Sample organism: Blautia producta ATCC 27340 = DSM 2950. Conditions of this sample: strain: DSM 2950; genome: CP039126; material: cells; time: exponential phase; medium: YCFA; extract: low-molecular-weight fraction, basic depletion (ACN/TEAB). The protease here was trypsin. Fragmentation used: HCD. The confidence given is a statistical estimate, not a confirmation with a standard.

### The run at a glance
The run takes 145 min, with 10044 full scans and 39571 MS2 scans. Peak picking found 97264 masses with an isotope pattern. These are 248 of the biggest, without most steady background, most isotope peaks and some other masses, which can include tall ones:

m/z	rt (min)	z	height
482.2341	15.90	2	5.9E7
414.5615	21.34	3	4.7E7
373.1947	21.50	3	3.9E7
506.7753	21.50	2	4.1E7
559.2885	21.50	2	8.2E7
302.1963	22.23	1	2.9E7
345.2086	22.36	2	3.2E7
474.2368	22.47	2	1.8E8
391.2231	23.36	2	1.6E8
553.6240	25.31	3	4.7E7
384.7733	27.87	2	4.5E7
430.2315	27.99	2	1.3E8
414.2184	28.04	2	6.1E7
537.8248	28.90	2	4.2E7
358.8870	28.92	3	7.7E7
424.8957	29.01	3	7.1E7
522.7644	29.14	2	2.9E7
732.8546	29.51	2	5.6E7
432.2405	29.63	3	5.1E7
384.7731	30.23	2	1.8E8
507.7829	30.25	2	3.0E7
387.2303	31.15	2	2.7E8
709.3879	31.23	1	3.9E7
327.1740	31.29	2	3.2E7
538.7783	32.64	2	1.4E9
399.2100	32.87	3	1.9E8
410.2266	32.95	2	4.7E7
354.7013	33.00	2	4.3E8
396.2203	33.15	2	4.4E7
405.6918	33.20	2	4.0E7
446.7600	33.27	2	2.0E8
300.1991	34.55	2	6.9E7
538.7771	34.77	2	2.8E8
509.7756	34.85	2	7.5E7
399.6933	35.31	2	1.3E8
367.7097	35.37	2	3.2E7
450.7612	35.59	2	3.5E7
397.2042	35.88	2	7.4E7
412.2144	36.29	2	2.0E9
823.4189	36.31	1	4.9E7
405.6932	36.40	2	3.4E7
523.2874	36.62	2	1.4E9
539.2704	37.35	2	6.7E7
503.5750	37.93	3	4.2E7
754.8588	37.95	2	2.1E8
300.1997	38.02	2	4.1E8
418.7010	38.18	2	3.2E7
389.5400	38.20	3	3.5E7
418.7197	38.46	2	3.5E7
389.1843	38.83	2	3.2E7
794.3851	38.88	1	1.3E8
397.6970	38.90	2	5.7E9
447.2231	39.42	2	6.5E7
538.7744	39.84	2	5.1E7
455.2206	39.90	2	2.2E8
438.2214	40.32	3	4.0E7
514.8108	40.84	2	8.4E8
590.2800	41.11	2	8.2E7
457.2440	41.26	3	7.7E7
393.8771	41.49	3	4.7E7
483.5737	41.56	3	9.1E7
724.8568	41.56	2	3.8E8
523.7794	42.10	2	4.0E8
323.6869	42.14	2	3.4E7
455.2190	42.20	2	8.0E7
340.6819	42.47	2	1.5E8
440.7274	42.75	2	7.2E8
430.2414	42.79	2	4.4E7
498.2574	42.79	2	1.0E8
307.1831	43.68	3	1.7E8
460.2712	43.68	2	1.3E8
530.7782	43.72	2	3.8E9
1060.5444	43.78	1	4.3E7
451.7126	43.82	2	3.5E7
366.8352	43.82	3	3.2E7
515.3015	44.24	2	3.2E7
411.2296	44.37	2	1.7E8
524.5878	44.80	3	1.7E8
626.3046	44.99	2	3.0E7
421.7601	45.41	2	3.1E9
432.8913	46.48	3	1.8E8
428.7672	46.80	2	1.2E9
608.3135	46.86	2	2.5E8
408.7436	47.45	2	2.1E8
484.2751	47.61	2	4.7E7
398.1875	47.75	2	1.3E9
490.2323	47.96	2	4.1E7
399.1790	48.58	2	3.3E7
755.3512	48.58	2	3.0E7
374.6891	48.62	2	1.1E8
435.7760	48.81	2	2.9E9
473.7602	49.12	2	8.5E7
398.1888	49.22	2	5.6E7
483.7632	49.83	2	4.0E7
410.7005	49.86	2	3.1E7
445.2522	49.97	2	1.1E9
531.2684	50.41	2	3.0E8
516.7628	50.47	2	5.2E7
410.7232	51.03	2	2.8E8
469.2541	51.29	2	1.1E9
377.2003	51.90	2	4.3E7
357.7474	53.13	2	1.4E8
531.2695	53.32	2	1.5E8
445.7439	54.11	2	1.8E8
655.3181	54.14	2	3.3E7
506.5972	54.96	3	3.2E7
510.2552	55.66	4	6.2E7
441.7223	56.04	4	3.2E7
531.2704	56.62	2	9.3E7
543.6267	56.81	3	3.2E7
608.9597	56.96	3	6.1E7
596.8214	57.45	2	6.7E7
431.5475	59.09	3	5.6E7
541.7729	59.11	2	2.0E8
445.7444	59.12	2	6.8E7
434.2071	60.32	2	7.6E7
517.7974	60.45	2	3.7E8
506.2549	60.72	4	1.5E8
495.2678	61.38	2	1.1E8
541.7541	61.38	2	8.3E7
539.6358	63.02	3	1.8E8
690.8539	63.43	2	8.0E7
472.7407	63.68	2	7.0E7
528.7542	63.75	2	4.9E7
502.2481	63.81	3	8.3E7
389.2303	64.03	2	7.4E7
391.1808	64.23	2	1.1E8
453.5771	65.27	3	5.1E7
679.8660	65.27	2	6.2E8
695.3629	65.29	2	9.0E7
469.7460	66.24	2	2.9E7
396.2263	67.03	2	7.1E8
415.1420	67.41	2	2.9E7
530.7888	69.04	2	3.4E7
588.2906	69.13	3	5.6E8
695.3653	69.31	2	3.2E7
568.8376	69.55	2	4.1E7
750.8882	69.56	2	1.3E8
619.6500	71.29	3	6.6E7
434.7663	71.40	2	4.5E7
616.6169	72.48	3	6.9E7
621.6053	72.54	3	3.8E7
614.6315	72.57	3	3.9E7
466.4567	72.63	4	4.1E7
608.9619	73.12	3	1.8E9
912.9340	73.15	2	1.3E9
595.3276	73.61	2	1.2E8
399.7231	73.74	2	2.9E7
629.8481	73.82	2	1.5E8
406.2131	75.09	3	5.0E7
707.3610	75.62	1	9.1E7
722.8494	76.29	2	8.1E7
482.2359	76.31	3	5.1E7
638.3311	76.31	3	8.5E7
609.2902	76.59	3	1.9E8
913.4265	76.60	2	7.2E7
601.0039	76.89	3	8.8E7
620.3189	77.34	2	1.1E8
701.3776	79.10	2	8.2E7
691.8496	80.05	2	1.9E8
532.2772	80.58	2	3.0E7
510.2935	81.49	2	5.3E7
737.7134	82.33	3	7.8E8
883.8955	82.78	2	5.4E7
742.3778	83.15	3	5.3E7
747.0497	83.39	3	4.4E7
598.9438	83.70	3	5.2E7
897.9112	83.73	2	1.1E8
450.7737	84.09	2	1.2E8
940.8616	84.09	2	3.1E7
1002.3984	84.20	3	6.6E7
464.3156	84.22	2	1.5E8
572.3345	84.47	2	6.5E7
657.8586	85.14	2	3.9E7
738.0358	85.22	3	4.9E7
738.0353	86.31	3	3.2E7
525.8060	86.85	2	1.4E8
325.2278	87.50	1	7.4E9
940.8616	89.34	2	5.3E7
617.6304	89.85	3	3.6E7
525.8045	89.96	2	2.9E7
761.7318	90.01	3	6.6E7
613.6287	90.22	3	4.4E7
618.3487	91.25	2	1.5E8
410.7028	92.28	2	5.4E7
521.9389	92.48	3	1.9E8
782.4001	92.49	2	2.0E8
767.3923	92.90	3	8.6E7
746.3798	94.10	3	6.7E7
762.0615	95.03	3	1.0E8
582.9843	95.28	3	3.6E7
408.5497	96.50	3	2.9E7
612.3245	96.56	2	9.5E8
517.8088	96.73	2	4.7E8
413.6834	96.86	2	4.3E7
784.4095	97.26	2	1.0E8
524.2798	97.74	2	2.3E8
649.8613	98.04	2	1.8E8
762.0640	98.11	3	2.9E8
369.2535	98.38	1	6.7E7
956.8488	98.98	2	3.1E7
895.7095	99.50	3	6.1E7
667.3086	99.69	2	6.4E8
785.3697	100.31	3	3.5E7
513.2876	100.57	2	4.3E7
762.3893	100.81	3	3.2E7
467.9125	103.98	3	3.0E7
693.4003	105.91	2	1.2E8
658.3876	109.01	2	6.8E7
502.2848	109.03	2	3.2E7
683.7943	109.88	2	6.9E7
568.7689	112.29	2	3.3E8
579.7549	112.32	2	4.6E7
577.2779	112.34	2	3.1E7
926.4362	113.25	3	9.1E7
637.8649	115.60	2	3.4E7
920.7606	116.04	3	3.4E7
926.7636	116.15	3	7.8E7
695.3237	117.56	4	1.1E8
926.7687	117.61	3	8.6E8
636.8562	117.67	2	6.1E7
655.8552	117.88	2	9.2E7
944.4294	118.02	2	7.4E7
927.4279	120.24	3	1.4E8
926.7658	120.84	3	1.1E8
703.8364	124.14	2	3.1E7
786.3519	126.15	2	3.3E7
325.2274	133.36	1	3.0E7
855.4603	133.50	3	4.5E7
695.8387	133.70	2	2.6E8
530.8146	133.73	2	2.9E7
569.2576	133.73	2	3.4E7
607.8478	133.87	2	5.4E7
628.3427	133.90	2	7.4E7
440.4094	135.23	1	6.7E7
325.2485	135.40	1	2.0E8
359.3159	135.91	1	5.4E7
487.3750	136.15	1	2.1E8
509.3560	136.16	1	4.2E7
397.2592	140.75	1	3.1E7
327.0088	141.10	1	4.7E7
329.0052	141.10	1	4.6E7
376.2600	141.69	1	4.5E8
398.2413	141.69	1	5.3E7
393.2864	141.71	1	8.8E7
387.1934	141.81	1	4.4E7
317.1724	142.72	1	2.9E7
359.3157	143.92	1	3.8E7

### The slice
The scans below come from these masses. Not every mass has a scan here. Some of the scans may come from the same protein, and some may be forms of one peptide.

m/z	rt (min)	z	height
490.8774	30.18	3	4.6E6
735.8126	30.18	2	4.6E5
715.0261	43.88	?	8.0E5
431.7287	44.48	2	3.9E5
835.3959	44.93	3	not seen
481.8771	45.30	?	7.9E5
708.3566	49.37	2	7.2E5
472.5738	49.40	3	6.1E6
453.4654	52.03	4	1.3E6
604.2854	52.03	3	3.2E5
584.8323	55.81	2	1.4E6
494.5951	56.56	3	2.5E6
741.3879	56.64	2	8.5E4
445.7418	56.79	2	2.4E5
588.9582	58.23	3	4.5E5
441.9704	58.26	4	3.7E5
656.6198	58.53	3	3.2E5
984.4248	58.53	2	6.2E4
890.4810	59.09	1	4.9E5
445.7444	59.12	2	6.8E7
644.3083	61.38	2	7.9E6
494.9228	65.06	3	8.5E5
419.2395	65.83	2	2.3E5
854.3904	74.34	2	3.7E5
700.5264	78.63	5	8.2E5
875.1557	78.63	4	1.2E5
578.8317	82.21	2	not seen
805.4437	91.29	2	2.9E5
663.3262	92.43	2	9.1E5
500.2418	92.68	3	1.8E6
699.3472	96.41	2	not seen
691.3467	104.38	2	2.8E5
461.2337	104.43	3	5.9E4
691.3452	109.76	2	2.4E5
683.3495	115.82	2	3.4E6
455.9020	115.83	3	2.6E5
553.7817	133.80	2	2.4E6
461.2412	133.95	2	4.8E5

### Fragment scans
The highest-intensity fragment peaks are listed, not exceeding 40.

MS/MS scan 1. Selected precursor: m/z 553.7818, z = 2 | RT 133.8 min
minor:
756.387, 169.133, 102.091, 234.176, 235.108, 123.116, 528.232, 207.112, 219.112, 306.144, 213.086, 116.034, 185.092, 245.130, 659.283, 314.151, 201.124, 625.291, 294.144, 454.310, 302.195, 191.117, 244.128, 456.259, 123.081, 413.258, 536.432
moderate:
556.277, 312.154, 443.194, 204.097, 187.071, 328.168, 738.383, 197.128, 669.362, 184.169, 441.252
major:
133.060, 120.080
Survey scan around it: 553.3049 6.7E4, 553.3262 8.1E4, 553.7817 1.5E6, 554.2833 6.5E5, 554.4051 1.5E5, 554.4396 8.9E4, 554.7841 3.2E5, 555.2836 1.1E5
Assignment: DPVMLLSFAN (confidence 0.99)
From: DUF4250 domain-containing protein (GXM18_19315, A0ABX6JGS0)
Fragment matches: y(1)-NH3+ = 116.034, imm. F = 120.080, y(1)+ = 133.060, internal PV-CO = 169.133, a(2)+ = 185.092, y(2)-NH3+ = 187.071, internal FA-CO = 191.117, internal PV = 197.128, internal LS = 201.124, y(2)+ = 204.097, internal SF-CO = 207.112, b(2)+ = 213.086, internal FA = 219.112, internal SF = 235.108, internal ML = 245.130, b(3)-H2O+ = 294.144, internal SFA = 306.144, b(3)+ = 312.154, internal PVM = 328.168, internal PVML = 441.252, b(4)+ = 443.194, b(5)+ = 556.277, b(6)+ = 669.362, b(7)-H2O+ = 738.383, b(7)+ = 756.387

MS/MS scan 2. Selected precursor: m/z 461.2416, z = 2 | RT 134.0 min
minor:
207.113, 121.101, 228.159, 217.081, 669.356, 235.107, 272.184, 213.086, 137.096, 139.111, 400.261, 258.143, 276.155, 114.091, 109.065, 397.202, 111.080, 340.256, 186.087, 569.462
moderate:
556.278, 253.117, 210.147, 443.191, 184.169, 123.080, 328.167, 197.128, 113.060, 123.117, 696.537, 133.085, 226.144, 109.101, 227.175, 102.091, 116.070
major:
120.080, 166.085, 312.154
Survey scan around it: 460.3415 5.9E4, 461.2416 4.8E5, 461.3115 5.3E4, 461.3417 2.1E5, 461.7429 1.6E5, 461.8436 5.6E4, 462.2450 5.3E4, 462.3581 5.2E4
Compared with scan 1, the neutral mass is about 185.08 Da lighter. Recurring here: that scan's b(2)+, b(3)+, b(4)+, b(5)+ and b(6)+.
Assignment: DPVMLLSF (confidence 0.99)
From: DUF4250 domain-containing protein (GXM18_19315, A0ABX6JGS0)
Fragment matches: imm. F = 120.080, y(1)+ = 166.085, internal PV = 197.128, b(2)+ = 213.086, internal LL = 227.175, y(2)-H2O+ = 235.107, y(2)+ = 253.117, b(3)+ = 312.154, internal PVM = 328.167, b(4)+ = 443.191, b(5)+ = 556.278, b(6)+ = 669.356

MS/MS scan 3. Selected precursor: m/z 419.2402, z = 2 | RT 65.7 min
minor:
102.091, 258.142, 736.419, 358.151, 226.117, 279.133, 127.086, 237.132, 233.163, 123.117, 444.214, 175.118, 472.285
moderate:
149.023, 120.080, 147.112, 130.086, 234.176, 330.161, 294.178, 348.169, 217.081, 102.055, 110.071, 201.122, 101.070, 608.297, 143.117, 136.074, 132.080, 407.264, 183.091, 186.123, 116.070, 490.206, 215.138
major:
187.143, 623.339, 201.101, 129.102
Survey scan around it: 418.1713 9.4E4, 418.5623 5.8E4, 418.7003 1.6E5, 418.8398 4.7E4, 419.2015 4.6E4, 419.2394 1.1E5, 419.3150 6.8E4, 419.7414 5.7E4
Assignment: TLSELFK (confidence 0.99)
From: Molecular chaperone HtpG (htpG, A0ABX6J558)
Fragment matches: imm. E = 102.055, imm. F = 120.080, y(1)-H2O+ = 129.102, y(1)-NH3+ = 130.086, y(1)+ = 147.112, a(2)+ = 187.143, b(2)+ = 215.138, y(2)+ = 294.178, y(3)+ = 407.264, y(5)+ = 623.339, y(6)+ = 736.419

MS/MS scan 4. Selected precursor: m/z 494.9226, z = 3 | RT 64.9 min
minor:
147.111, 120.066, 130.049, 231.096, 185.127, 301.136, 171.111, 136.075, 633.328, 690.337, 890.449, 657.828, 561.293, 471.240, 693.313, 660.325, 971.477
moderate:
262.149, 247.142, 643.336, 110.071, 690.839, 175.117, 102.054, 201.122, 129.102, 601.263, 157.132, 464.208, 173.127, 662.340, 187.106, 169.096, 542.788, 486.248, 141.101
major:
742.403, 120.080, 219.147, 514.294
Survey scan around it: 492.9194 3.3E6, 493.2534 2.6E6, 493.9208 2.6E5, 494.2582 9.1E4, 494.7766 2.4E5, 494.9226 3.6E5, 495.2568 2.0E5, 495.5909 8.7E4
Assignment: APTELGSLLHSN[Deamidated]SR (confidence 0.98)
From: FAD-dependent oxidoreductase (GXM18_18335, A0ABX6JEU9)
Fragment matches: imm. E = 102.054, imm. H = 110.071, a(2)+ = 141.101, b(2)+ = 169.096, y(1)+ = 175.117, y(2)+ = 262.149, y(5)++ = 301.136, y(4)+ = 464.208, y(13)+++ = 471.240, y(9)++ = 486.248, y(10)++ = 542.788, y(5)+ = 601.263, y(12)++ = 657.828, y(9)+ = 971.477

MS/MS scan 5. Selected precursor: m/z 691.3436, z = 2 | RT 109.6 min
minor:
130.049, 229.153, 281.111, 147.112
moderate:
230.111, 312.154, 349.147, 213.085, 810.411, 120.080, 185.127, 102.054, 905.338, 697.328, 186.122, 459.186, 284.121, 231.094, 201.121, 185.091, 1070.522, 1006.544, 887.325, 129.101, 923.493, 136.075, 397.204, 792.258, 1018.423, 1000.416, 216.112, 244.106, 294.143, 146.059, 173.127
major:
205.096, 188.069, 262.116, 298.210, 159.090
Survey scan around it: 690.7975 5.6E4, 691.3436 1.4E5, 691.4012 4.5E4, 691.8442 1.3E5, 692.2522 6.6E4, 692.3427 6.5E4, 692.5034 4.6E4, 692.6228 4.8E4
Assignment: DPVM[Oxidation]LLSFANMK (confidence 0.99)
From: DUF4250 domain-containing protein (GXM18_19315, A0ABX6JGS0)
Fragment matches: imm. F = 120.080, y(1)-H2O+ = 129.101, y(1)+ = 147.112, a(2)+ = 185.091, b(2)+ = 213.085, b(3)-H2O+ = 294.143, b(3)+ = 312.154, b(4)+ = 459.186, y(6)+ = 697.328, y(7)+ = 810.411, y(8)+ = 923.493, y(9)+ = 1070.522

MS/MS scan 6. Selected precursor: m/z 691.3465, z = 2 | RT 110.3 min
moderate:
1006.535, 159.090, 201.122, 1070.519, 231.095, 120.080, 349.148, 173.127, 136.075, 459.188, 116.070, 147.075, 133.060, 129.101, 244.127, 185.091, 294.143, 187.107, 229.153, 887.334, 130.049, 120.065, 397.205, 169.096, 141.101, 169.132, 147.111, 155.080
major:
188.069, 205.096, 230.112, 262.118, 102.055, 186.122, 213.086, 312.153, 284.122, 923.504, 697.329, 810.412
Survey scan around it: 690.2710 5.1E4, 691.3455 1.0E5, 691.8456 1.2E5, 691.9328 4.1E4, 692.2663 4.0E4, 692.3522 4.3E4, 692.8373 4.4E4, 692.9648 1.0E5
The same precursor as scan 5. Recurring here: scan 5's b(2)+, b(3)+, b(4)+, y(1)+, y(6)+, y(7)+, y(8)+ and y(9)+.
Assignment: DPVM[Oxidation]LLSFANMK (confidence 0.99)
From: DUF4250 domain-containing protein (GXM18_19315, A0ABX6JGS0)
Fragment matches: imm. F = 120.080, y(1)-H2O+ = 129.101, y(1)+ = 147.111, a(2)+ = 185.091, b(2)+ = 213.086, b(3)-H2O+ = 294.143, b(3)+ = 312.153, b(4)+ = 459.188, y(6)+ = 697.329, y(7)+ = 810.412, y(8)+ = 923.504, y(9)-CH4SO+ = 1006.535, y(9)+ = 1070.519

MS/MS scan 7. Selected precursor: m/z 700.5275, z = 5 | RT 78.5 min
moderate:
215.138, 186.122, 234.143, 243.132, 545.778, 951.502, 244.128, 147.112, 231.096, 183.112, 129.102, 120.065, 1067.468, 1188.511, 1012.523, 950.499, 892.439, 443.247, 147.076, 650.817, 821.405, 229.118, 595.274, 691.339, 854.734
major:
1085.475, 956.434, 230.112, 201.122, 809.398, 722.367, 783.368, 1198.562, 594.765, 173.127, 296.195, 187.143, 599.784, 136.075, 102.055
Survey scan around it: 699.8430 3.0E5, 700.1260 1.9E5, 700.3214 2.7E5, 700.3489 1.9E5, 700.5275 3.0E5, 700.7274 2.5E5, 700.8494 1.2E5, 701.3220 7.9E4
Assignment: no reliable match

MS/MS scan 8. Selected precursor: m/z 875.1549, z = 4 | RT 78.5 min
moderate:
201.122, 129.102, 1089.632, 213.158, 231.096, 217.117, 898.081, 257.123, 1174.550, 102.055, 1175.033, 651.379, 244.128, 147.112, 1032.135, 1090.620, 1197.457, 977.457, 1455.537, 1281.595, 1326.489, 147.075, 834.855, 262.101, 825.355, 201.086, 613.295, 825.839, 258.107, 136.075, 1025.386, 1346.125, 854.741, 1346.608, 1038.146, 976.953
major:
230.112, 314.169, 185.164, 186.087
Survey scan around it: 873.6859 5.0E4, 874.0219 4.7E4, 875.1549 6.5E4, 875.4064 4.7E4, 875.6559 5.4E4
Assignment: ANAEQEYETIDEADLREDDVVVEHIHEEAK with an M+1 precursor (confidence 0.60)
From: Molecular chaperone HtpG (htpG, A0ABX6J558), if the peptide is right
Fragment matches: imm. E = 102.055, y(1)-H2O+ = 129.102, imm. Y = 136.075, y(1)+ = 147.112, b(2)+ = 186.087, y(2)-NH3+ = 201.122, y(4)-NH3++ = 230.112, b(3)+ = 257.123, internal DVV = 314.169, y(5)+ = 613.295, y(22)+++ = 854.741, y(20)++ = 1174.550, y(22)++ = 1281.595, y(23)++ = 1346.125

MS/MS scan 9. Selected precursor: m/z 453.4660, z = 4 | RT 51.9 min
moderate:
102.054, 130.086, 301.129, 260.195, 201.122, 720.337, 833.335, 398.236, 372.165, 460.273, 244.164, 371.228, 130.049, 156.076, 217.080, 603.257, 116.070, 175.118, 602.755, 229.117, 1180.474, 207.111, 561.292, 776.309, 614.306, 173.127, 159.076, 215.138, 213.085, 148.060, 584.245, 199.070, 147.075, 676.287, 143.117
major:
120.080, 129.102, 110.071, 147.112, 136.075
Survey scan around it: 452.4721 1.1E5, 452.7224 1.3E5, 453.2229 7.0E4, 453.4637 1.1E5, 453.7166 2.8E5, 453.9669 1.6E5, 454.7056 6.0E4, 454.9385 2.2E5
Assignment: AYHPDYREDGFAEIK (confidence 0.90)
From: FAD-dependent oxidoreductase (GXM18_18335, A0ABX6JEU9)
Fragment matches: imm. E = 102.054, imm. H = 110.071, imm. F = 120.080, y(1)-H2O+ = 129.102, y(1)-NH3+ = 130.086, imm. Y = 136.075, y(1)+ = 147.112, a(2)+ = 207.111, internal PD = 213.085, y(2)+ = 260.195, internal YH = 301.129, y(3)-H2O+ = 371.228, b(3)+ = 372.165, y(4)+ = 460.273, b(5)+ = 584.245, b(10)++ = 602.755, b(10)++ iso1 = 603.257, y(10)++ = 614.306, b(11)++ = 676.287, y(12)++ = 720.337

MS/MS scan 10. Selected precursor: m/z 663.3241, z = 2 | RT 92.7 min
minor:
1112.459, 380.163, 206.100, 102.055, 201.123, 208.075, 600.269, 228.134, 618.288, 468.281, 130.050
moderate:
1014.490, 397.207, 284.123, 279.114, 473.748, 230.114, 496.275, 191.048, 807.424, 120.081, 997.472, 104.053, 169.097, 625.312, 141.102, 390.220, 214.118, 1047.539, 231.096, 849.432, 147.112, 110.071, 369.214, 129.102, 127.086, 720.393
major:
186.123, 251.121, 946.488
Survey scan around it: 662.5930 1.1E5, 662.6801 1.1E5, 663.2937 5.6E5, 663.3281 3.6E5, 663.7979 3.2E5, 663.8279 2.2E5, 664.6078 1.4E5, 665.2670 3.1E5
Assignment: MFTPEMLESIK (confidence 0.90)
From: FAD-dependent oxidoreductase (GXM18_18335, A0ABX6JEU9)
Fragment matches: imm. E = 102.055, imm. M = 104.053, imm. F = 120.081, y(1)-H2O+ = 129.102, y(1)+ = 147.112, a(2)+ = 251.121, b(2)+ = 279.114, b(3)+ = 380.163, y(8)++ = 473.748, internal PEMLE = 600.269, y(6)+ = 720.393, y(7)+ = 849.432, y(8)+ = 946.488, y(9)+ = 1047.539

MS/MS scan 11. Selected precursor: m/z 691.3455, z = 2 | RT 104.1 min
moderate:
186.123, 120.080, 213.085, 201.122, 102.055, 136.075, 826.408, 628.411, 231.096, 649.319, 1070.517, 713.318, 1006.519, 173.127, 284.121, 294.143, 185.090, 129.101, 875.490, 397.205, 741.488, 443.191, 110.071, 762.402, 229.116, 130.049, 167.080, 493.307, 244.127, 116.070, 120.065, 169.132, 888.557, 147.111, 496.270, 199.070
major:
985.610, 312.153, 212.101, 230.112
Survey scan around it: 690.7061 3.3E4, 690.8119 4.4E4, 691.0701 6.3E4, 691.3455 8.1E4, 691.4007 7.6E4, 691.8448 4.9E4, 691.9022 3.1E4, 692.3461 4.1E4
Same precursor as scan 6, but 6 min earlier. A modification may sit on another residue here, which would move the fragments between the two sites. The peaks in common include scan 6's b(2)+, b(3)+, y(1)+ and y(9)+.
Assignment: DPVMLLSFANM[Oxidation]K (confidence 0.99)
From: DUF4250 domain-containing protein (GXM18_19315, A0ABX6JGS0)
Fragment matches: imm. F = 120.080, y(1)-H2O+ = 129.101, y(1)+ = 147.111, a(2)+ = 185.090, b(2)+ = 213.085, y(2)+ = 294.143, b(3)+ = 312.153, b(4)+ = 443.191, y(6)+ = 713.318, y(7)-CH4SO+ = 762.402, y(7)+ = 826.408, y(8)-CH4SO+ = 875.490, y(9)+ = 1070.517

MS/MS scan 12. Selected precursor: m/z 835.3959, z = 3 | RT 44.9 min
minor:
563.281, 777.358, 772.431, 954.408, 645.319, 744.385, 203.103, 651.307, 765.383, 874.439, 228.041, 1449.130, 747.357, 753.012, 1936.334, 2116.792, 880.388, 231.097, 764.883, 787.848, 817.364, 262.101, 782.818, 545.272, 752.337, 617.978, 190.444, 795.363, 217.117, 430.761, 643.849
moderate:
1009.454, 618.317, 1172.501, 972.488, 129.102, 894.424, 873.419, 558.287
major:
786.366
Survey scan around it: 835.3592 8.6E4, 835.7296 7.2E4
Assignment: TEEKENEN[Deamidated]GEKEIVEVSPAQDK with an M+1 precursor (confidence 0.75) / TEEKEN[Deamidated]ENGEKEIVEVSPAQDK with an M+1 precursor (confidence 0.10)
From: Molecular chaperone HtpG (htpG, A0ABX6J558)
Fragment matches, assuming the first: y(1)-H2O+ = 129.102, a(2)+ = 203.103, b(2)+ = 231.097, y(5)+ = 558.287, y(6)+ = 645.319, y(7)+ = 744.385, y(14)++ = 764.883, y(14)++ iso1 = 765.383, y(8)+ = 873.419, b(15)++ = 880.388, y(9)+ = 972.488

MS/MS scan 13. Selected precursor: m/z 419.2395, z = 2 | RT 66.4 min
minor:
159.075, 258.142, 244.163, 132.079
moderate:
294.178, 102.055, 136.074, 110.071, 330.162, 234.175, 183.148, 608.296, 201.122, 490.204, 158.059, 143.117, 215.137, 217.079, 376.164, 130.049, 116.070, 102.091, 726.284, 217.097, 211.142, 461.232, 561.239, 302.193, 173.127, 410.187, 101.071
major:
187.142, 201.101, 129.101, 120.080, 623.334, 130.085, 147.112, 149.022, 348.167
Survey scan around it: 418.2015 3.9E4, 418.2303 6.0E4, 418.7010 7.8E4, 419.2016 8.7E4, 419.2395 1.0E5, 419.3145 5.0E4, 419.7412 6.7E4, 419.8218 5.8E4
Same precursor as scan 3. Shared peaks include that scan's b(2)+, y(1)+, y(2)+ and y(5)+.
Assignment: TLSELFK (confidence 0.70)
From: Molecular chaperone HtpG (htpG, A0ABX6J558), if the peptide is right
Fragment matches: imm. E = 102.055, imm. F = 120.080, y(1)-H2O+ = 129.101, y(1)-NH3+ = 130.085, y(1)+ = 147.112, a(2)+ = 187.142, b(2)+ = 215.137, y(2)+ = 294.178, y(5)+ = 623.334

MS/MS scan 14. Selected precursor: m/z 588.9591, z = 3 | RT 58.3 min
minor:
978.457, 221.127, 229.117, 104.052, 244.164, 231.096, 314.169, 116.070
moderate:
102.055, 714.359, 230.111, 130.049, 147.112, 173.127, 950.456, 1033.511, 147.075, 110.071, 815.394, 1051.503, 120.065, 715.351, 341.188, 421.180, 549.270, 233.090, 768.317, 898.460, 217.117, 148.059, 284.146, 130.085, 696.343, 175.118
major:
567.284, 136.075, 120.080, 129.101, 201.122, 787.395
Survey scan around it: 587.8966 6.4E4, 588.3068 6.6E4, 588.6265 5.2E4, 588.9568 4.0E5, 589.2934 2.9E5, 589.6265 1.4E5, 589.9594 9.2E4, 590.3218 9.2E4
Assignment: KLEVMGEYTFPEGHK (confidence 0.90)
From: Molecular chaperone HtpG (htpG, A0ABX6J558)
Fragment matches: imm. E = 102.055, imm. M = 104.052, imm. H = 110.071, imm. F = 120.080, y(1)-H2O+ = 129.101, y(1)-NH3+ = 130.085, imm. Y = 136.075, y(1)+ = 147.112, internal EV-CO = 201.122, internal EV = 229.117, y(5)++ = 284.146, y(3)+ = 341.188, internal PEGH = 421.180, y(5)-H2O+ = 549.270, y(5)+ = 567.284, y(6)-H2O+ = 696.343, b(7)+ = 787.395, y(7)+ = 815.394, b(8)+ = 950.456, y(8)+ = 978.457, b(9)+ = 1051.503

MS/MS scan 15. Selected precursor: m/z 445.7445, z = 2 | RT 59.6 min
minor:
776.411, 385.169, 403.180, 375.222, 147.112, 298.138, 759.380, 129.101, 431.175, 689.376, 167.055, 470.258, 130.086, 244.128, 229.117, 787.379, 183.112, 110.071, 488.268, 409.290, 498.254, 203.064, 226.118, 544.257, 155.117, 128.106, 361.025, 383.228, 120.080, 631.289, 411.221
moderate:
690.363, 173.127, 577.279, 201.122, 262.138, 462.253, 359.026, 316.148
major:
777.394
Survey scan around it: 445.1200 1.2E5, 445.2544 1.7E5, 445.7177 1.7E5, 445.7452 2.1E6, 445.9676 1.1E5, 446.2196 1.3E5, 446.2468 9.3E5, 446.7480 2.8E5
Assignment: SLLDSDLK (confidence 0.95)
From: Glutamate synthase subunit beta (GXM18_14265, A0ABX6JCZ7)
Fragment matches: y(1)-H2O+ = 129.101, y(1)-NH3+ = 130.086, y(1)+ = 147.112, a(2)+ = 173.127, b(2)-H2O+ = 183.112, b(2)+ = 201.122, internal DS = 203.064, internal LD = 229.117, internal LDS-H2O = 298.138, internal LDS = 316.148, y(3)+ = 375.222, b(4)-H2O+ = 411.221, internal LDSD = 431.175, y(4)+ = 462.253, b(5)-H2O+ = 498.254, y(5)+ = 577.279, b(6)+ = 631.289, y(6)+ = 690.363

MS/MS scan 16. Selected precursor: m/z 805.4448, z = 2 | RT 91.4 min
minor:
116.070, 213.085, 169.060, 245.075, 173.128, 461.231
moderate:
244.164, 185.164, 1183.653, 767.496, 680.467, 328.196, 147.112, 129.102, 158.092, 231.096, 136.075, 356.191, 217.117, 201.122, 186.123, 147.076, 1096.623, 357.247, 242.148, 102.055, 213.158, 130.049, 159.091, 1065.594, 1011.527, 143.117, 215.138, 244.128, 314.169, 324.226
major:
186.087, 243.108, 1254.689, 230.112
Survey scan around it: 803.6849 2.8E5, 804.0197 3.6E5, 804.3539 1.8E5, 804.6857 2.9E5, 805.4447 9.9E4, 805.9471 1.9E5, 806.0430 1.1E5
Assignment: NAGIASDDVSPLLLPK (confidence 0.99)
From: FAD-dependent oxidoreductase (GXM18_18335, A0ABX6JEU9)
Fragment matches: y(1)-H2O+ = 129.102, y(1)+ = 147.112, a(2)+ = 158.092, b(2)-NH3+ = 169.060, b(2)+ = 186.087, internal AGI = 242.148, b(3)+ = 243.108, y(2)+ = 244.164, internal PLL = 324.226, a(4)+ = 328.196, b(4)+ = 356.191, y(3)+ = 357.247, y(6)+ = 680.467, y(7)+ = 767.496, y(10)+ = 1096.623, y(11)+ = 1183.653, y(12)+ = 1254.689

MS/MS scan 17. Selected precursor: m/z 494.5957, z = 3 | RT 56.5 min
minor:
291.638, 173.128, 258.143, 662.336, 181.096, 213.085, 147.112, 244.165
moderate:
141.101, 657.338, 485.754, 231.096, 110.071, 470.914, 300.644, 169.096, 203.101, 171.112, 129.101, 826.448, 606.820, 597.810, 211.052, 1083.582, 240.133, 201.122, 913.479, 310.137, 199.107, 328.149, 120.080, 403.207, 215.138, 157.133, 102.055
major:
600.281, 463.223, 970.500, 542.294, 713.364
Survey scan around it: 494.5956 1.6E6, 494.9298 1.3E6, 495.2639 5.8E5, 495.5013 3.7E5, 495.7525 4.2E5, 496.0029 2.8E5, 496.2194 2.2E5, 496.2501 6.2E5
Compared with scan 4, this peptide measures about 0.98 Da lighter. The peaks in common include scan 4's b(2)+. Shifted by that mass, divided by the ion's charge: scan 4's y(4)+ to 463.223, y(5)+ to 600.281, y(5)++ to 300.644, y(9)+ to 970.500, y(9)++ to 485.754.
Assignment: APTELGSLLHSNSR (confidence 0.95)
From: FAD-dependent oxidoreductase (GXM18_18335, A0ABX6JEU9)
Fragment matches: imm. E = 102.055, imm. H = 110.071, a(2)+ = 141.101, b(2)+ = 169.096, internal LG = 171.112, internal SL-CO = 173.128, internal PT-H2O = 181.096, internal PT = 199.107, internal SL = 201.122, internal TE-CO = 203.101, internal TE-H2O = 213.085, internal TE = 231.096, internal LGS-H2O = 240.133, internal LGS = 258.143, y(5)-H2O++ = 291.638, y(5)++ = 300.644, internal PTE-H2O = 310.137, internal PTE = 328.149, y(4)+ = 463.223, y(13)+++ = 470.914, y(9)++ = 485.754, y(10)++ = 542.294, y(11)-H2O++ = 597.810, y(5)+ = 600.281, y(11)++ = 606.820, y(12)++ = 657.338, y(6)+ = 713.364, y(7)+ = 826.448, y(8)+ = 913.479, y(9)+ = 970.500, y(10)+ = 1083.582

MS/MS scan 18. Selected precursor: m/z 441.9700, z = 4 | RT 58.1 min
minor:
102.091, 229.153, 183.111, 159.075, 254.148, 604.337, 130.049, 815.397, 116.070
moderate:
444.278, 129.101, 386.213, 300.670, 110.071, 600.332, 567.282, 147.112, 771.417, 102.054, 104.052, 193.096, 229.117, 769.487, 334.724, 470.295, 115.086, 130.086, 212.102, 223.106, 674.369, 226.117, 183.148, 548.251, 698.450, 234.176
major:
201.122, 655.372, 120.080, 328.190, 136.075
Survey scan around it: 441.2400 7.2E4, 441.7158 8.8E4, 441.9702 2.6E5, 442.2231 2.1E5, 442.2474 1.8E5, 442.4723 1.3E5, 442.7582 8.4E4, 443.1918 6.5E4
The same neutral mass as scan 14, at another charge and at about the same time. The peaks in common include scan 14's y(1)+, y(5)+ and y(7)+.
Assignment: KLEVMGEYTFPEGHK (confidence 0.90)
From: Molecular chaperone HtpG (htpG, A0ABX6J558)
Fragment matches: imm. E = 102.054, imm. M = 104.052, imm. H = 110.071, imm. F = 120.080, y(1)-H2O+ = 129.101, y(1)-NH3+ = 130.086, imm. Y = 136.075, y(1)+ = 147.112, b(4)+ = 470.295, y(5)+ = 567.282, y(7)+ = 815.397

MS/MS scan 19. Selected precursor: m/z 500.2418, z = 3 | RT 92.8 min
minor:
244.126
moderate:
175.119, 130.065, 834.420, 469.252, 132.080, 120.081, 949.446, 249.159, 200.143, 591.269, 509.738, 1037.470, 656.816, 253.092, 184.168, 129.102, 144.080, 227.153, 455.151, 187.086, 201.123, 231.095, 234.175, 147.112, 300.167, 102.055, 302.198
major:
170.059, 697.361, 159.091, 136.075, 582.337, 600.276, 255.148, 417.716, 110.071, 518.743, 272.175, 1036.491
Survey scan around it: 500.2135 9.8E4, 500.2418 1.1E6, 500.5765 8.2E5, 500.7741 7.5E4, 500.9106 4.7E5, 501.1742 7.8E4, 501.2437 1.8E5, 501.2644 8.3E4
Assignment: WLYSDHDIFFR (confidence 0.99)
From: Molecular chaperone HtpG (htpG, A0ABX6J558)
Fragment matches: imm. H = 110.071, imm. F = 120.081, imm. Y = 136.075, imm. W = 159.091, y(1)+ = 175.119, internal DH = 253.092, a(2)+ = 272.175, b(2)+ = 300.167, y(6)++ = 417.716, internal SDHD = 455.151, y(3)+ = 469.252, y(8)-H2O++ = 509.738, y(8)++ = 518.743, y(4)+ = 582.337, y(9)-H2O++ = 591.269, y(9)++ = 600.276, y(10)++ = 656.816, y(5)+ = 697.361, y(6)+ = 834.420, y(7)+ = 949.446

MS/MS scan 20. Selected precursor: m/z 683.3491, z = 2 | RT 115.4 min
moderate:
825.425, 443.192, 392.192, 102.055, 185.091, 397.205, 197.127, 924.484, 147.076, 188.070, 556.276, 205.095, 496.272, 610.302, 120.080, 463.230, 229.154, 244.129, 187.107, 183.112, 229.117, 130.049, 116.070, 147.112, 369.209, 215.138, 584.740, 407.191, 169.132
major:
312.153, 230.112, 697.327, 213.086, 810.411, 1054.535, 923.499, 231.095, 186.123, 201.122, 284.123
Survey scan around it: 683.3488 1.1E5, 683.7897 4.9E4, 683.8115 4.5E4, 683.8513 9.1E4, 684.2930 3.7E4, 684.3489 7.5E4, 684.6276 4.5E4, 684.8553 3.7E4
Against scan 5, this peptide measures about 15.99 Da lighter. The peaks in common include scan 5's b(2)+, b(3)+, y(1)+, y(6)+, y(7)+ and y(8)+. Shifted by that mass: scan 5's b(4)+ to 443.192, y(9)+ to 1054.535.
Assignment: DPVMLLSFANMK (confidence 0.99)
From: DUF4250 domain-containing protein (GXM18_19315, A0ABX6JGS0)
Fragment matches: imm. F = 120.080, y(1)+ = 147.112, internal PV-CO = 169.132, internal LS-H2O = 183.112, a(2)+ = 185.091, internal PV = 197.127, internal LS = 201.122, b(2)+ = 213.086, b(3)+ = 312.153, y(3)+ = 392.192, b(4)+ = 443.192, y(4)+ = 463.230, b(5)+ = 556.276, y(5)+ = 610.302, y(6)+ = 697.327, y(7)+ = 810.411, y(8)+ = 923.499, y(9)+ = 1054.535

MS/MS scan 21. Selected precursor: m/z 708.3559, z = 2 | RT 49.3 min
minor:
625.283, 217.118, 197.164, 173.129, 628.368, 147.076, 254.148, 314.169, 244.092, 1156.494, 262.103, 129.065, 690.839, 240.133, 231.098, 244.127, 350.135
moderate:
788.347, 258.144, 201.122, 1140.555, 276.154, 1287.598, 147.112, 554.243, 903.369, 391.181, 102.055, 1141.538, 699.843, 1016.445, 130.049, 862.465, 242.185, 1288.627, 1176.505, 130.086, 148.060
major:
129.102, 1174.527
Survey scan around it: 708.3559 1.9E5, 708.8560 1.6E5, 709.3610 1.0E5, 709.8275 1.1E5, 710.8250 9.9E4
Assignment: KLGTIDYAYDEK (confidence 0.99)
From: DUF4250 domain-containing protein (GXM18_19315, A0ABX6JGS0)
Fragment matches: imm. E = 102.055, y(1)-H2O+ = 129.102, y(1)-NH3+ = 130.086, y(1)+ = 147.112, b(2)+ = 242.185, y(2)-H2O+ = 258.144, y(2)+ = 276.154, internal DYA = 350.135, y(3)+ = 391.181, y(4)+ = 554.243, y(5)+ = 625.283, b(6)+ = 628.368, prec-NH3++ = 699.843, y(6)+ = 788.347, b(8)+ = 862.465, y(7)+ = 903.369, y(8)+ = 1016.445, b(10)+ = 1140.555, y(10)-H2O+ = 1156.494, y(10)+ = 1174.527, y(11)+ = 1287.598

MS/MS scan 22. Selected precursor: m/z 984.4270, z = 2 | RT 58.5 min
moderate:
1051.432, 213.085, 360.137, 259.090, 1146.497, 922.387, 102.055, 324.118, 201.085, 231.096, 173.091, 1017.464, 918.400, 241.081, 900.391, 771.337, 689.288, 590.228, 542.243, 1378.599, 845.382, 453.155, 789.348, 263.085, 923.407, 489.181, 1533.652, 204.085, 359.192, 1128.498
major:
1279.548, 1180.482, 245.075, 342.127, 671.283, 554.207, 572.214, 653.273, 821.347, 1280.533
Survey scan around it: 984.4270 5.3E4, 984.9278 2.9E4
Assignment: ETEETVVEETKEETAED (confidence 0.99)
From: Molecular chaperone HtpG (htpG, A0ABX6J558)
Fragment matches: a(1)+ = 102.055, internal TA = 173.091, internal AE = 201.085, b(2)-H2O+ = 213.085, b(2)+ = 231.096, internal EE-H2O = 241.081, y(2)-H2O+ = 245.075, internal EE = 259.090, y(2)+ = 263.085, b(3)-H2O+ = 342.127, internal ETK = 359.192, b(3)+ = 360.137, b(4)+ = 489.181, b(5)-H2O+ = 572.214, b(5)+ = 590.228, b(6)-H2O+ = 671.283, b(6)+ = 689.288, y(7)+ = 821.347, y(8)+ = 922.387, y(9)+ = 1051.432, y(10)+ = 1180.482, y(11)+ = 1279.548, y(12)+ = 1378.599, b(13)+ = 1533.652

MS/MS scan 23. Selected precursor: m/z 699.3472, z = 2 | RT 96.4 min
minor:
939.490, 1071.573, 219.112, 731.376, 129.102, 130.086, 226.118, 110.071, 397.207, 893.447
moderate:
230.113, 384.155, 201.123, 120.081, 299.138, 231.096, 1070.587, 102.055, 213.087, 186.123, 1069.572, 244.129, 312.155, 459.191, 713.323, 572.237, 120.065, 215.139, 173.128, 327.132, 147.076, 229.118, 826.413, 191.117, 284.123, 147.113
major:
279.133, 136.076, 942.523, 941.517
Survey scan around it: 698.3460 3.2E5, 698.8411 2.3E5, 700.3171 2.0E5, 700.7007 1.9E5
Relative to scan 6, this peptide measures about 16.00 Da heavier. The peaks in common include that scan's b(2)+, b(3)+, b(4)+ and y(1)+. Shifted by that mass: that scan's y(6)+ to 713.323, y(7)+ to 826.413, y(8)+ to 939.490.
Assignment: DPVM[Oxidation]LLSFANM[Oxidation]K (confidence 0.99)
From: DUF4250 domain-containing protein (GXM18_19315, A0ABX6JGS0)
Fragment matches: imm. F = 120.081, y(1)-H2O+ = 129.102, y(1)-NH3+ = 130.086, y(1)+ = 147.113, b(2)+ = 213.087, b(3)+ = 312.155, b(4)+ = 459.191, y(6)+ = 713.323, y(7)+ = 826.413, y(8)+ = 939.490

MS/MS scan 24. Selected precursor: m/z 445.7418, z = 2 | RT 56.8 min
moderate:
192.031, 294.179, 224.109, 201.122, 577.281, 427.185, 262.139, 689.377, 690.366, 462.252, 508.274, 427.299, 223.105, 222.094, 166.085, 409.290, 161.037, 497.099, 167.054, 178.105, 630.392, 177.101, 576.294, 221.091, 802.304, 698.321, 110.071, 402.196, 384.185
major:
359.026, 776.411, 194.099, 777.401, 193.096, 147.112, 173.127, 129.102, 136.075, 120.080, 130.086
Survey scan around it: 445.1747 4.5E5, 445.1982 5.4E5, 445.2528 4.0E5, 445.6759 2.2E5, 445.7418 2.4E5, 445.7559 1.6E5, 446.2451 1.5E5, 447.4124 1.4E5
The same precursor as scan 15, but 3 min earlier. The peaks in common include scan 15's b(2)+, y(1)+, y(4)+, y(5)+ and y(6)+.
Assignment: SLLDSDLK (confidence 0.90)
From: Glutamate synthase subunit beta (GXM18_14265, A0ABX6JCZ7)
Fragment matches: y(1)-H2O+ = 129.102, y(1)-NH3+ = 130.086, y(1)+ = 147.112, a(2)+ = 173.127, b(2)+ = 201.122, y(4)+ = 462.252, y(5)+ = 577.281, y(6)+ = 690.366

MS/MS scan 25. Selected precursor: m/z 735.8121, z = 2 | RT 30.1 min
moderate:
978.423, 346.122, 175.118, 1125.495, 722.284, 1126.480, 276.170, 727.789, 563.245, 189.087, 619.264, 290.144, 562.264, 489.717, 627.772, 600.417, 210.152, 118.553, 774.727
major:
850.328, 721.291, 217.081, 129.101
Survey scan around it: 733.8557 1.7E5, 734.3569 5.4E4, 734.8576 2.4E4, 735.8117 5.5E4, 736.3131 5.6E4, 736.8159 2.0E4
Assignment: SEEFKEGMNEDR (confidence 0.99)
From: PDZ domain-containing protein (BLCOC_15070, A0ABZ0U7G1)
Fragment matches: y(1)+ = 175.118, a(2)+ = 189.087, b(2)+ = 217.081, internal FK = 276.170, y(2)+ = 290.144, b(3)+ = 346.122, y(8)++ = 489.717, y(9)++ = 563.245, y(10)-NH3++ = 619.264, y(10)++ = 627.772, y(6)+ = 721.291, y(7)+ = 850.328, y(8)+ = 978.423, y(9)+ = 1125.495

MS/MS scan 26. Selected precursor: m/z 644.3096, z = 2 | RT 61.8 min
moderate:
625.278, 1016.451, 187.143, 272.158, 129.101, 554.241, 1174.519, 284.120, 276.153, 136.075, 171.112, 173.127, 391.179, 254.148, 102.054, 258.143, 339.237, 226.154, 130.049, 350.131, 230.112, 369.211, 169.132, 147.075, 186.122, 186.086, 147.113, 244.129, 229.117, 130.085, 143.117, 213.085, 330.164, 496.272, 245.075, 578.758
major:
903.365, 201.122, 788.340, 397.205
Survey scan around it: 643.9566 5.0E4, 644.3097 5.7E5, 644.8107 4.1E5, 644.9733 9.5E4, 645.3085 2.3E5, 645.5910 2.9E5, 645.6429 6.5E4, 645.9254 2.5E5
Relative to scan 21, this peptide measures about 128.09 Da lighter. Shared peaks include scan 21's y(2)+, y(3)+, y(4)+, y(5)+, y(6)+, y(7)+, y(8)+ and y(10)+.
Assignment: LGTIDYAYDEK (confidence 0.99)
From: DUF4250 domain-containing protein (GXM18_19315, A0ABX6JGS0)
Fragment matches: imm. E = 102.054, y(1)-H2O+ = 129.101, y(1)-NH3+ = 130.085, imm. Y = 136.075, a(2)+ = 143.117, y(1)+ = 147.113, b(2)+ = 171.112, internal ID-CO = 201.122, internal ID = 229.117, internal DE = 245.075, b(3)-H2O+ = 254.148, y(2)-H2O+ = 258.143, b(3)+ = 272.158, y(2)+ = 276.153, internal TID = 330.164, internal DYA = 350.131, y(3)+ = 391.179, y(4)+ = 554.241, y(10)-H2O++ = 578.758, y(5)+ = 625.278, y(6)+ = 788.340, y(7)+ = 903.365, y(8)+ = 1016.451, y(10)+ = 1174.519

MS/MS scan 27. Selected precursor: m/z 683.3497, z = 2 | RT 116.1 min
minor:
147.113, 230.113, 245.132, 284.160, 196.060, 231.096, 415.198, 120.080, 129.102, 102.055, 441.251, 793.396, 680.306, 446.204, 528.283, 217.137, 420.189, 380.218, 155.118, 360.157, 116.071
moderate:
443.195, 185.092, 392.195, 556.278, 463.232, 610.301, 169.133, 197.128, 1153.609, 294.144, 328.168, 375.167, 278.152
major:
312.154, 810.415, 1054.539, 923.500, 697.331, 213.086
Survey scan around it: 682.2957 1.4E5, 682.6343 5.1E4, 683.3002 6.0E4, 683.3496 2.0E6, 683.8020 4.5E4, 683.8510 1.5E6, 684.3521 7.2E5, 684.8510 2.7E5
Same precursor as scan 20. Recurring here: scan 20's y(1)+, y(3)+, y(4)+, y(5)+, y(6)+, y(7)+, y(8)+ and y(9)+.
Assignment: DPVMLLSFANMK (confidence 0.99)
From: DUF4250 domain-containing protein (GXM18_19315, A0ABX6JGS0)
Fragment matches: imm. F = 120.080, y(1)-H2O+ = 129.102, y(1)+ = 147.113, internal PV-CO = 169.133, a(2)+ = 185.092, internal PV = 197.128, b(2)+ = 213.086, internal ML-CO = 217.137, internal ML = 245.132, y(2)+ = 278.152, a(3)+ = 284.160, b(3)-H2O+ = 294.144, b(3)+ = 312.154, internal PVM = 328.168, y(3)-NH3+ = 375.167, y(3)+ = 392.195, a(4)+ = 415.198, internal SFAN = 420.189, internal PVML = 441.251, b(4)+ = 443.195, y(4)-NH3+ = 446.204, y(4)+ = 463.232, a(5)+ = 528.283, b(5)+ = 556.278, y(5)+ = 610.301, y(6)-NH3+ = 680.306, y(6)+ = 697.331, y(7)-NH3+ = 793.396, y(7)+ = 810.415, y(8)+ = 923.500, y(9)+ = 1054.539, y(10)+ = 1153.609

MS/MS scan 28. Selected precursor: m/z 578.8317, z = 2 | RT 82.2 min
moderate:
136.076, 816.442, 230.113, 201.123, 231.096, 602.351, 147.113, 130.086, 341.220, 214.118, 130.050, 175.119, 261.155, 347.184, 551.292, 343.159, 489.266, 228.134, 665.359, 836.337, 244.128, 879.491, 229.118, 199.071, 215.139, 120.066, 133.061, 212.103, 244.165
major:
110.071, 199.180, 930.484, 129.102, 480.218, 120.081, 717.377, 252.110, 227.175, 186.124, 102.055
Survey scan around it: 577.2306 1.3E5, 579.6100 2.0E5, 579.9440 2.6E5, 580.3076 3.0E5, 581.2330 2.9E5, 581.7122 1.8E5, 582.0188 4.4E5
Assignment: LLNVDIDLNK (confidence 0.99)
From: FAD-dependent oxidoreductase (GXM18_18335, A0ABX6JEU9)
Fragment matches: y(1)-H2O+ = 129.102, y(1)-NH3+ = 130.086, y(1)+ = 147.113, a(2)+ = 199.180, b(2)+ = 227.175, y(2)-NH3+ = 244.128, y(2)+ = 261.155, b(3)+ = 341.220, internal DLN = 343.159, y(4)+ = 489.266, y(5)+ = 602.351, y(6)+ = 717.377, y(7)+ = 816.442, b(8)-NH3+ = 879.491, y(8)+ = 930.484

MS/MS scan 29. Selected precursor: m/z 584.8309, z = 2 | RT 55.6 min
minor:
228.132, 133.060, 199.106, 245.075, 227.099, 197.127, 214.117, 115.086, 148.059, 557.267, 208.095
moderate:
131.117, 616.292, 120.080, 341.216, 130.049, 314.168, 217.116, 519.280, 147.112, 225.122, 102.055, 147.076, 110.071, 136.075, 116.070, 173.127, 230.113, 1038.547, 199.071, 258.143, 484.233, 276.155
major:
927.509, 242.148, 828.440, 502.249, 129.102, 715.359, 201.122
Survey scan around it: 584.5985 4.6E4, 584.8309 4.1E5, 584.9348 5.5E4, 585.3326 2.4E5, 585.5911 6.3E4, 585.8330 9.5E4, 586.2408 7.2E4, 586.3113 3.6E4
Assignment: IQVIVNPEEK (confidence 0.99)
From: Molecular chaperone HtpG (htpG, A0ABX6J558)
Fragment matches: imm. E = 102.055, y(1)-H2O+ = 129.102, y(1)+ = 147.112, internal VN = 214.117, b(2)-NH3+ = 225.122, internal QV = 228.132, b(2)+ = 242.148, y(2)-H2O+ = 258.143, y(2)+ = 276.155, b(3)+ = 341.216, y(4)-H2O+ = 484.233, y(4)+ = 502.249, y(9)-H2O++ = 519.280, y(5)+ = 616.292, y(6)+ = 715.359, y(7)+ = 828.440, y(8)+ = 927.509, y(9)-NH3+ = 1038.547

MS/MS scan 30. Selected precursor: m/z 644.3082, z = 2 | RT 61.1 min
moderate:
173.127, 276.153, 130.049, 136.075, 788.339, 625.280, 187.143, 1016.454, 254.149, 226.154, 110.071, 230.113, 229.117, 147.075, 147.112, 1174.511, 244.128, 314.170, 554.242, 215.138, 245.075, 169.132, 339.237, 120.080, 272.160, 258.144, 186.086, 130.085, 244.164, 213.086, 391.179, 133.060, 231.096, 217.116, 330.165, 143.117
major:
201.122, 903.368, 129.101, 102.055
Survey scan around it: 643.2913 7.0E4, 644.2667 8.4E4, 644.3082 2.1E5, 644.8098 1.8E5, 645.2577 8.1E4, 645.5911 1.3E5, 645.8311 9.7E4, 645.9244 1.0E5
The same precursor as scan 26. Recurring here: scan 26's y(2)+, y(3)+, y(4)+, y(5)+, y(6)+, y(7)+, y(8)+ and y(10)+.
Assignment: LGTIDYAYDEK (confidence 0.99)
From: DUF4250 domain-containing protein (GXM18_19315, A0ABX6JGS0)
Fragment matches: imm. E = 102.055, y(1)-H2O+ = 129.101, y(1)-NH3+ = 130.085, imm. Y = 136.075, a(2)+ = 143.117, y(1)+ = 147.112, a(3)+ = 244.164, b(3)-H2O+ = 254.149, y(2)-H2O+ = 258.144, b(3)+ = 272.160, y(2)+ = 276.153, internal TID = 330.165, y(3)+ = 391.179, y(4)+ = 554.242, y(5)+ = 625.280, y(6)+ = 788.339, y(7)+ = 903.368, y(8)+ = 1016.454, y(10)+ = 1174.511

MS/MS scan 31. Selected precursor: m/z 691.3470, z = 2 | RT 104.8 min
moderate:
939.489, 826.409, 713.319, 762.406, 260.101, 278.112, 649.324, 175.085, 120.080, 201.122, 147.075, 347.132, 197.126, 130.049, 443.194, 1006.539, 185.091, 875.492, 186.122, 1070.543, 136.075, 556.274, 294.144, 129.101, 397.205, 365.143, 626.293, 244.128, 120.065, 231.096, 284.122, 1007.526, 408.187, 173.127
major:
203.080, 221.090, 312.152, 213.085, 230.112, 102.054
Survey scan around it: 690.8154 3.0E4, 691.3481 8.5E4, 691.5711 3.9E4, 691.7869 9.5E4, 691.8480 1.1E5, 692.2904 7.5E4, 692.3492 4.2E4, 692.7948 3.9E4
Same precursor as scan 6, but 5 min earlier. A modification may sit on another residue here, which would move the fragments between the two sites. The peaks in common include scan 6's b(2)+, b(3)+ and y(9)+.
Assignment: DPVMLLSFANM[Oxidation]K (confidence 0.99)
From: DUF4250 domain-containing protein (GXM18_19315, A0ABX6JGS0)
Fragment matches: imm. F = 120.080, y(1)-H2O+ = 129.101, a(2)+ = 185.091, b(2)+ = 213.085, y(2)+ = 294.144, b(3)+ = 312.152, y(3)+ = 408.187, b(4)+ = 443.194, b(5)+ = 556.274, y(5)+ = 626.293, y(6)-CH4SO+ = 649.324, y(6)+ = 713.319, y(7)-CH4SO+ = 762.406, y(7)+ = 826.409, y(8)-CH4SO+ = 875.492, y(8)+ = 939.489, y(9)+ = 1070.543

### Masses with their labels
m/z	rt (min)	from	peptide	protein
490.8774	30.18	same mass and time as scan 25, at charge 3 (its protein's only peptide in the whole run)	SEEFKEGMNEDR	PDZ domain-containing protein (A0ABZ0U7G1) (rests on one peptide)
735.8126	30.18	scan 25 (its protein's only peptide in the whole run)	SEEFKEGMNEDR	PDZ domain-containing protein (A0ABZ0U7G1) (rests on one peptide)
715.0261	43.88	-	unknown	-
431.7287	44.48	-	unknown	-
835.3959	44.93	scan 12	TEEKENEN[Deamidated]GEKEIVEVSPAQDK with an M+1 precursor (uncertain)	htpG
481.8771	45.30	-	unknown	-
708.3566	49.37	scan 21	KLGTIDYAYDEK	DUF4250 domain-containing protein (A0ABX6JGS0)
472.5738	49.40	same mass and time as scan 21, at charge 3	KLGTIDYAYDEK	DUF4250 domain-containing protein (A0ABX6JGS0)
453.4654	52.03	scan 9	AYHPDYREDGFAEIK	FAD-dependent oxidoreductase (A0ABX6JEU9)
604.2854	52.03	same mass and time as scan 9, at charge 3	AYHPDYREDGFAEIK	FAD-dependent oxidoreductase (A0ABX6JEU9)
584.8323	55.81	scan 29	IQVIVNPEEK	htpG
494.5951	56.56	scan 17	APTELGSLLHSNSR	FAD-dependent oxidoreductase (A0ABX6JEU9)
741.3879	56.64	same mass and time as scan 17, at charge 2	APTELGSLLHSNSR	FAD-dependent oxidoreductase (A0ABX6JEU9)
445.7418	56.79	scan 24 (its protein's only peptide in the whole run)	SLLDSDLK	Glutamate synthase subunit beta (A0ABX6JCZ7) (rests on one peptide)
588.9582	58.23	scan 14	KLEVMGEYTFPEGHK	htpG
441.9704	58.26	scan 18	KLEVMGEYTFPEGHK	htpG
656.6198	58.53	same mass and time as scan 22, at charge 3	ETEETVVEETKEETAED	htpG
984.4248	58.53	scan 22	ETEETVVEETKEETAED	htpG
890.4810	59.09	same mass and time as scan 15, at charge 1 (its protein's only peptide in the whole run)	SLLDSDLK	Glutamate synthase subunit beta (A0ABX6JCZ7) (rests on one peptide)
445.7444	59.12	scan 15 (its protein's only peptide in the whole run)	SLLDSDLK	Glutamate synthase subunit beta (A0ABX6JCZ7) (rests on one peptide)
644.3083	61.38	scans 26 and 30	LGTIDYAYDEK	DUF4250 domain-containing protein (A0ABX6JGS0)
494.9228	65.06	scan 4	APTELGSLLHSN[Deamidated]SR	FAD-dependent oxidoreductase (A0ABX6JEU9)
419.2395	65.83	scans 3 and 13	TLSELFK	htpG
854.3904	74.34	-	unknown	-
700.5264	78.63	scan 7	unknown	-
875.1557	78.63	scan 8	ANAEQEYETIDEADLREDDVVVEHIHEEAK with an M+1 precursor (uncertain)	htpG, if the peptide is right
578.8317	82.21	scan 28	LLNVDIDLNK	FAD-dependent oxidoreductase (A0ABX6JEU9)
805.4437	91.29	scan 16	NAGIASDDVSPLLLPK	FAD-dependent oxidoreductase (A0ABX6JEU9)
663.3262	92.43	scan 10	MFTPEMLESIK	FAD-dependent oxidoreductase (A0ABX6JEU9)
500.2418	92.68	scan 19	WLYSDHDIFFR	htpG
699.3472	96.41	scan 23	DPVM[Oxidation]LLSFANM[Oxidation]K	DUF4250 domain-containing protein (A0ABX6JGS0)
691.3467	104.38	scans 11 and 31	DPVMLLSFANM[Oxidation]K	DUF4250 domain-containing protein (A0ABX6JGS0)
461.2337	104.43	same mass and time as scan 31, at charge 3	DPVMLLSFANM[Oxidation]K	DUF4250 domain-containing protein (A0ABX6JGS0)
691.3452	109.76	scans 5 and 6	DPVM[Oxidation]LLSFANMK	DUF4250 domain-containing protein (A0ABX6JGS0)
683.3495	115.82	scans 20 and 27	DPVMLLSFANMK	DUF4250 domain-containing protein (A0ABX6JGS0)
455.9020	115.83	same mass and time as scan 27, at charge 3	DPVMLLSFANMK	DUF4250 domain-containing protein (A0ABX6JGS0)
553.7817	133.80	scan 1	DPVMLLSFAN	DUF4250 domain-containing protein (A0ABX6JGS0)
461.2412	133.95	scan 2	DPVMLLSF	DUF4250 domain-containing protein (A0ABX6JGS0)

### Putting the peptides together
- Scans 1, 2, 5, 6, 11, 20, 21, 23, 26, 27, 30 and 31: 5 peptides of DUF4250 domain-containing protein (GXM18_19315, A0ABX6JGS0). These scans cover residues 5-16 and 41-52 of its 57 residues.
- Scans 3, 12, 14, 18, 19, 22 and 29: 6 peptides of Molecular chaperone HtpG (htpG, A0ABX6J558). These scans cover residues 22-32, 47-61, 64-73, 240-261, 468-484 and 571-577 of its 693 residues. Scans 8 and 13 may belong here too.
- Scans 4, 9, 10, 16, 17 and 28: 5 peptides of FAD-dependent oxidoreductase (GXM18_18335, A0ABX6JEU9). These scans cover residues 1-11, 39-53, 62-85 and 512-527 of its 533 residues.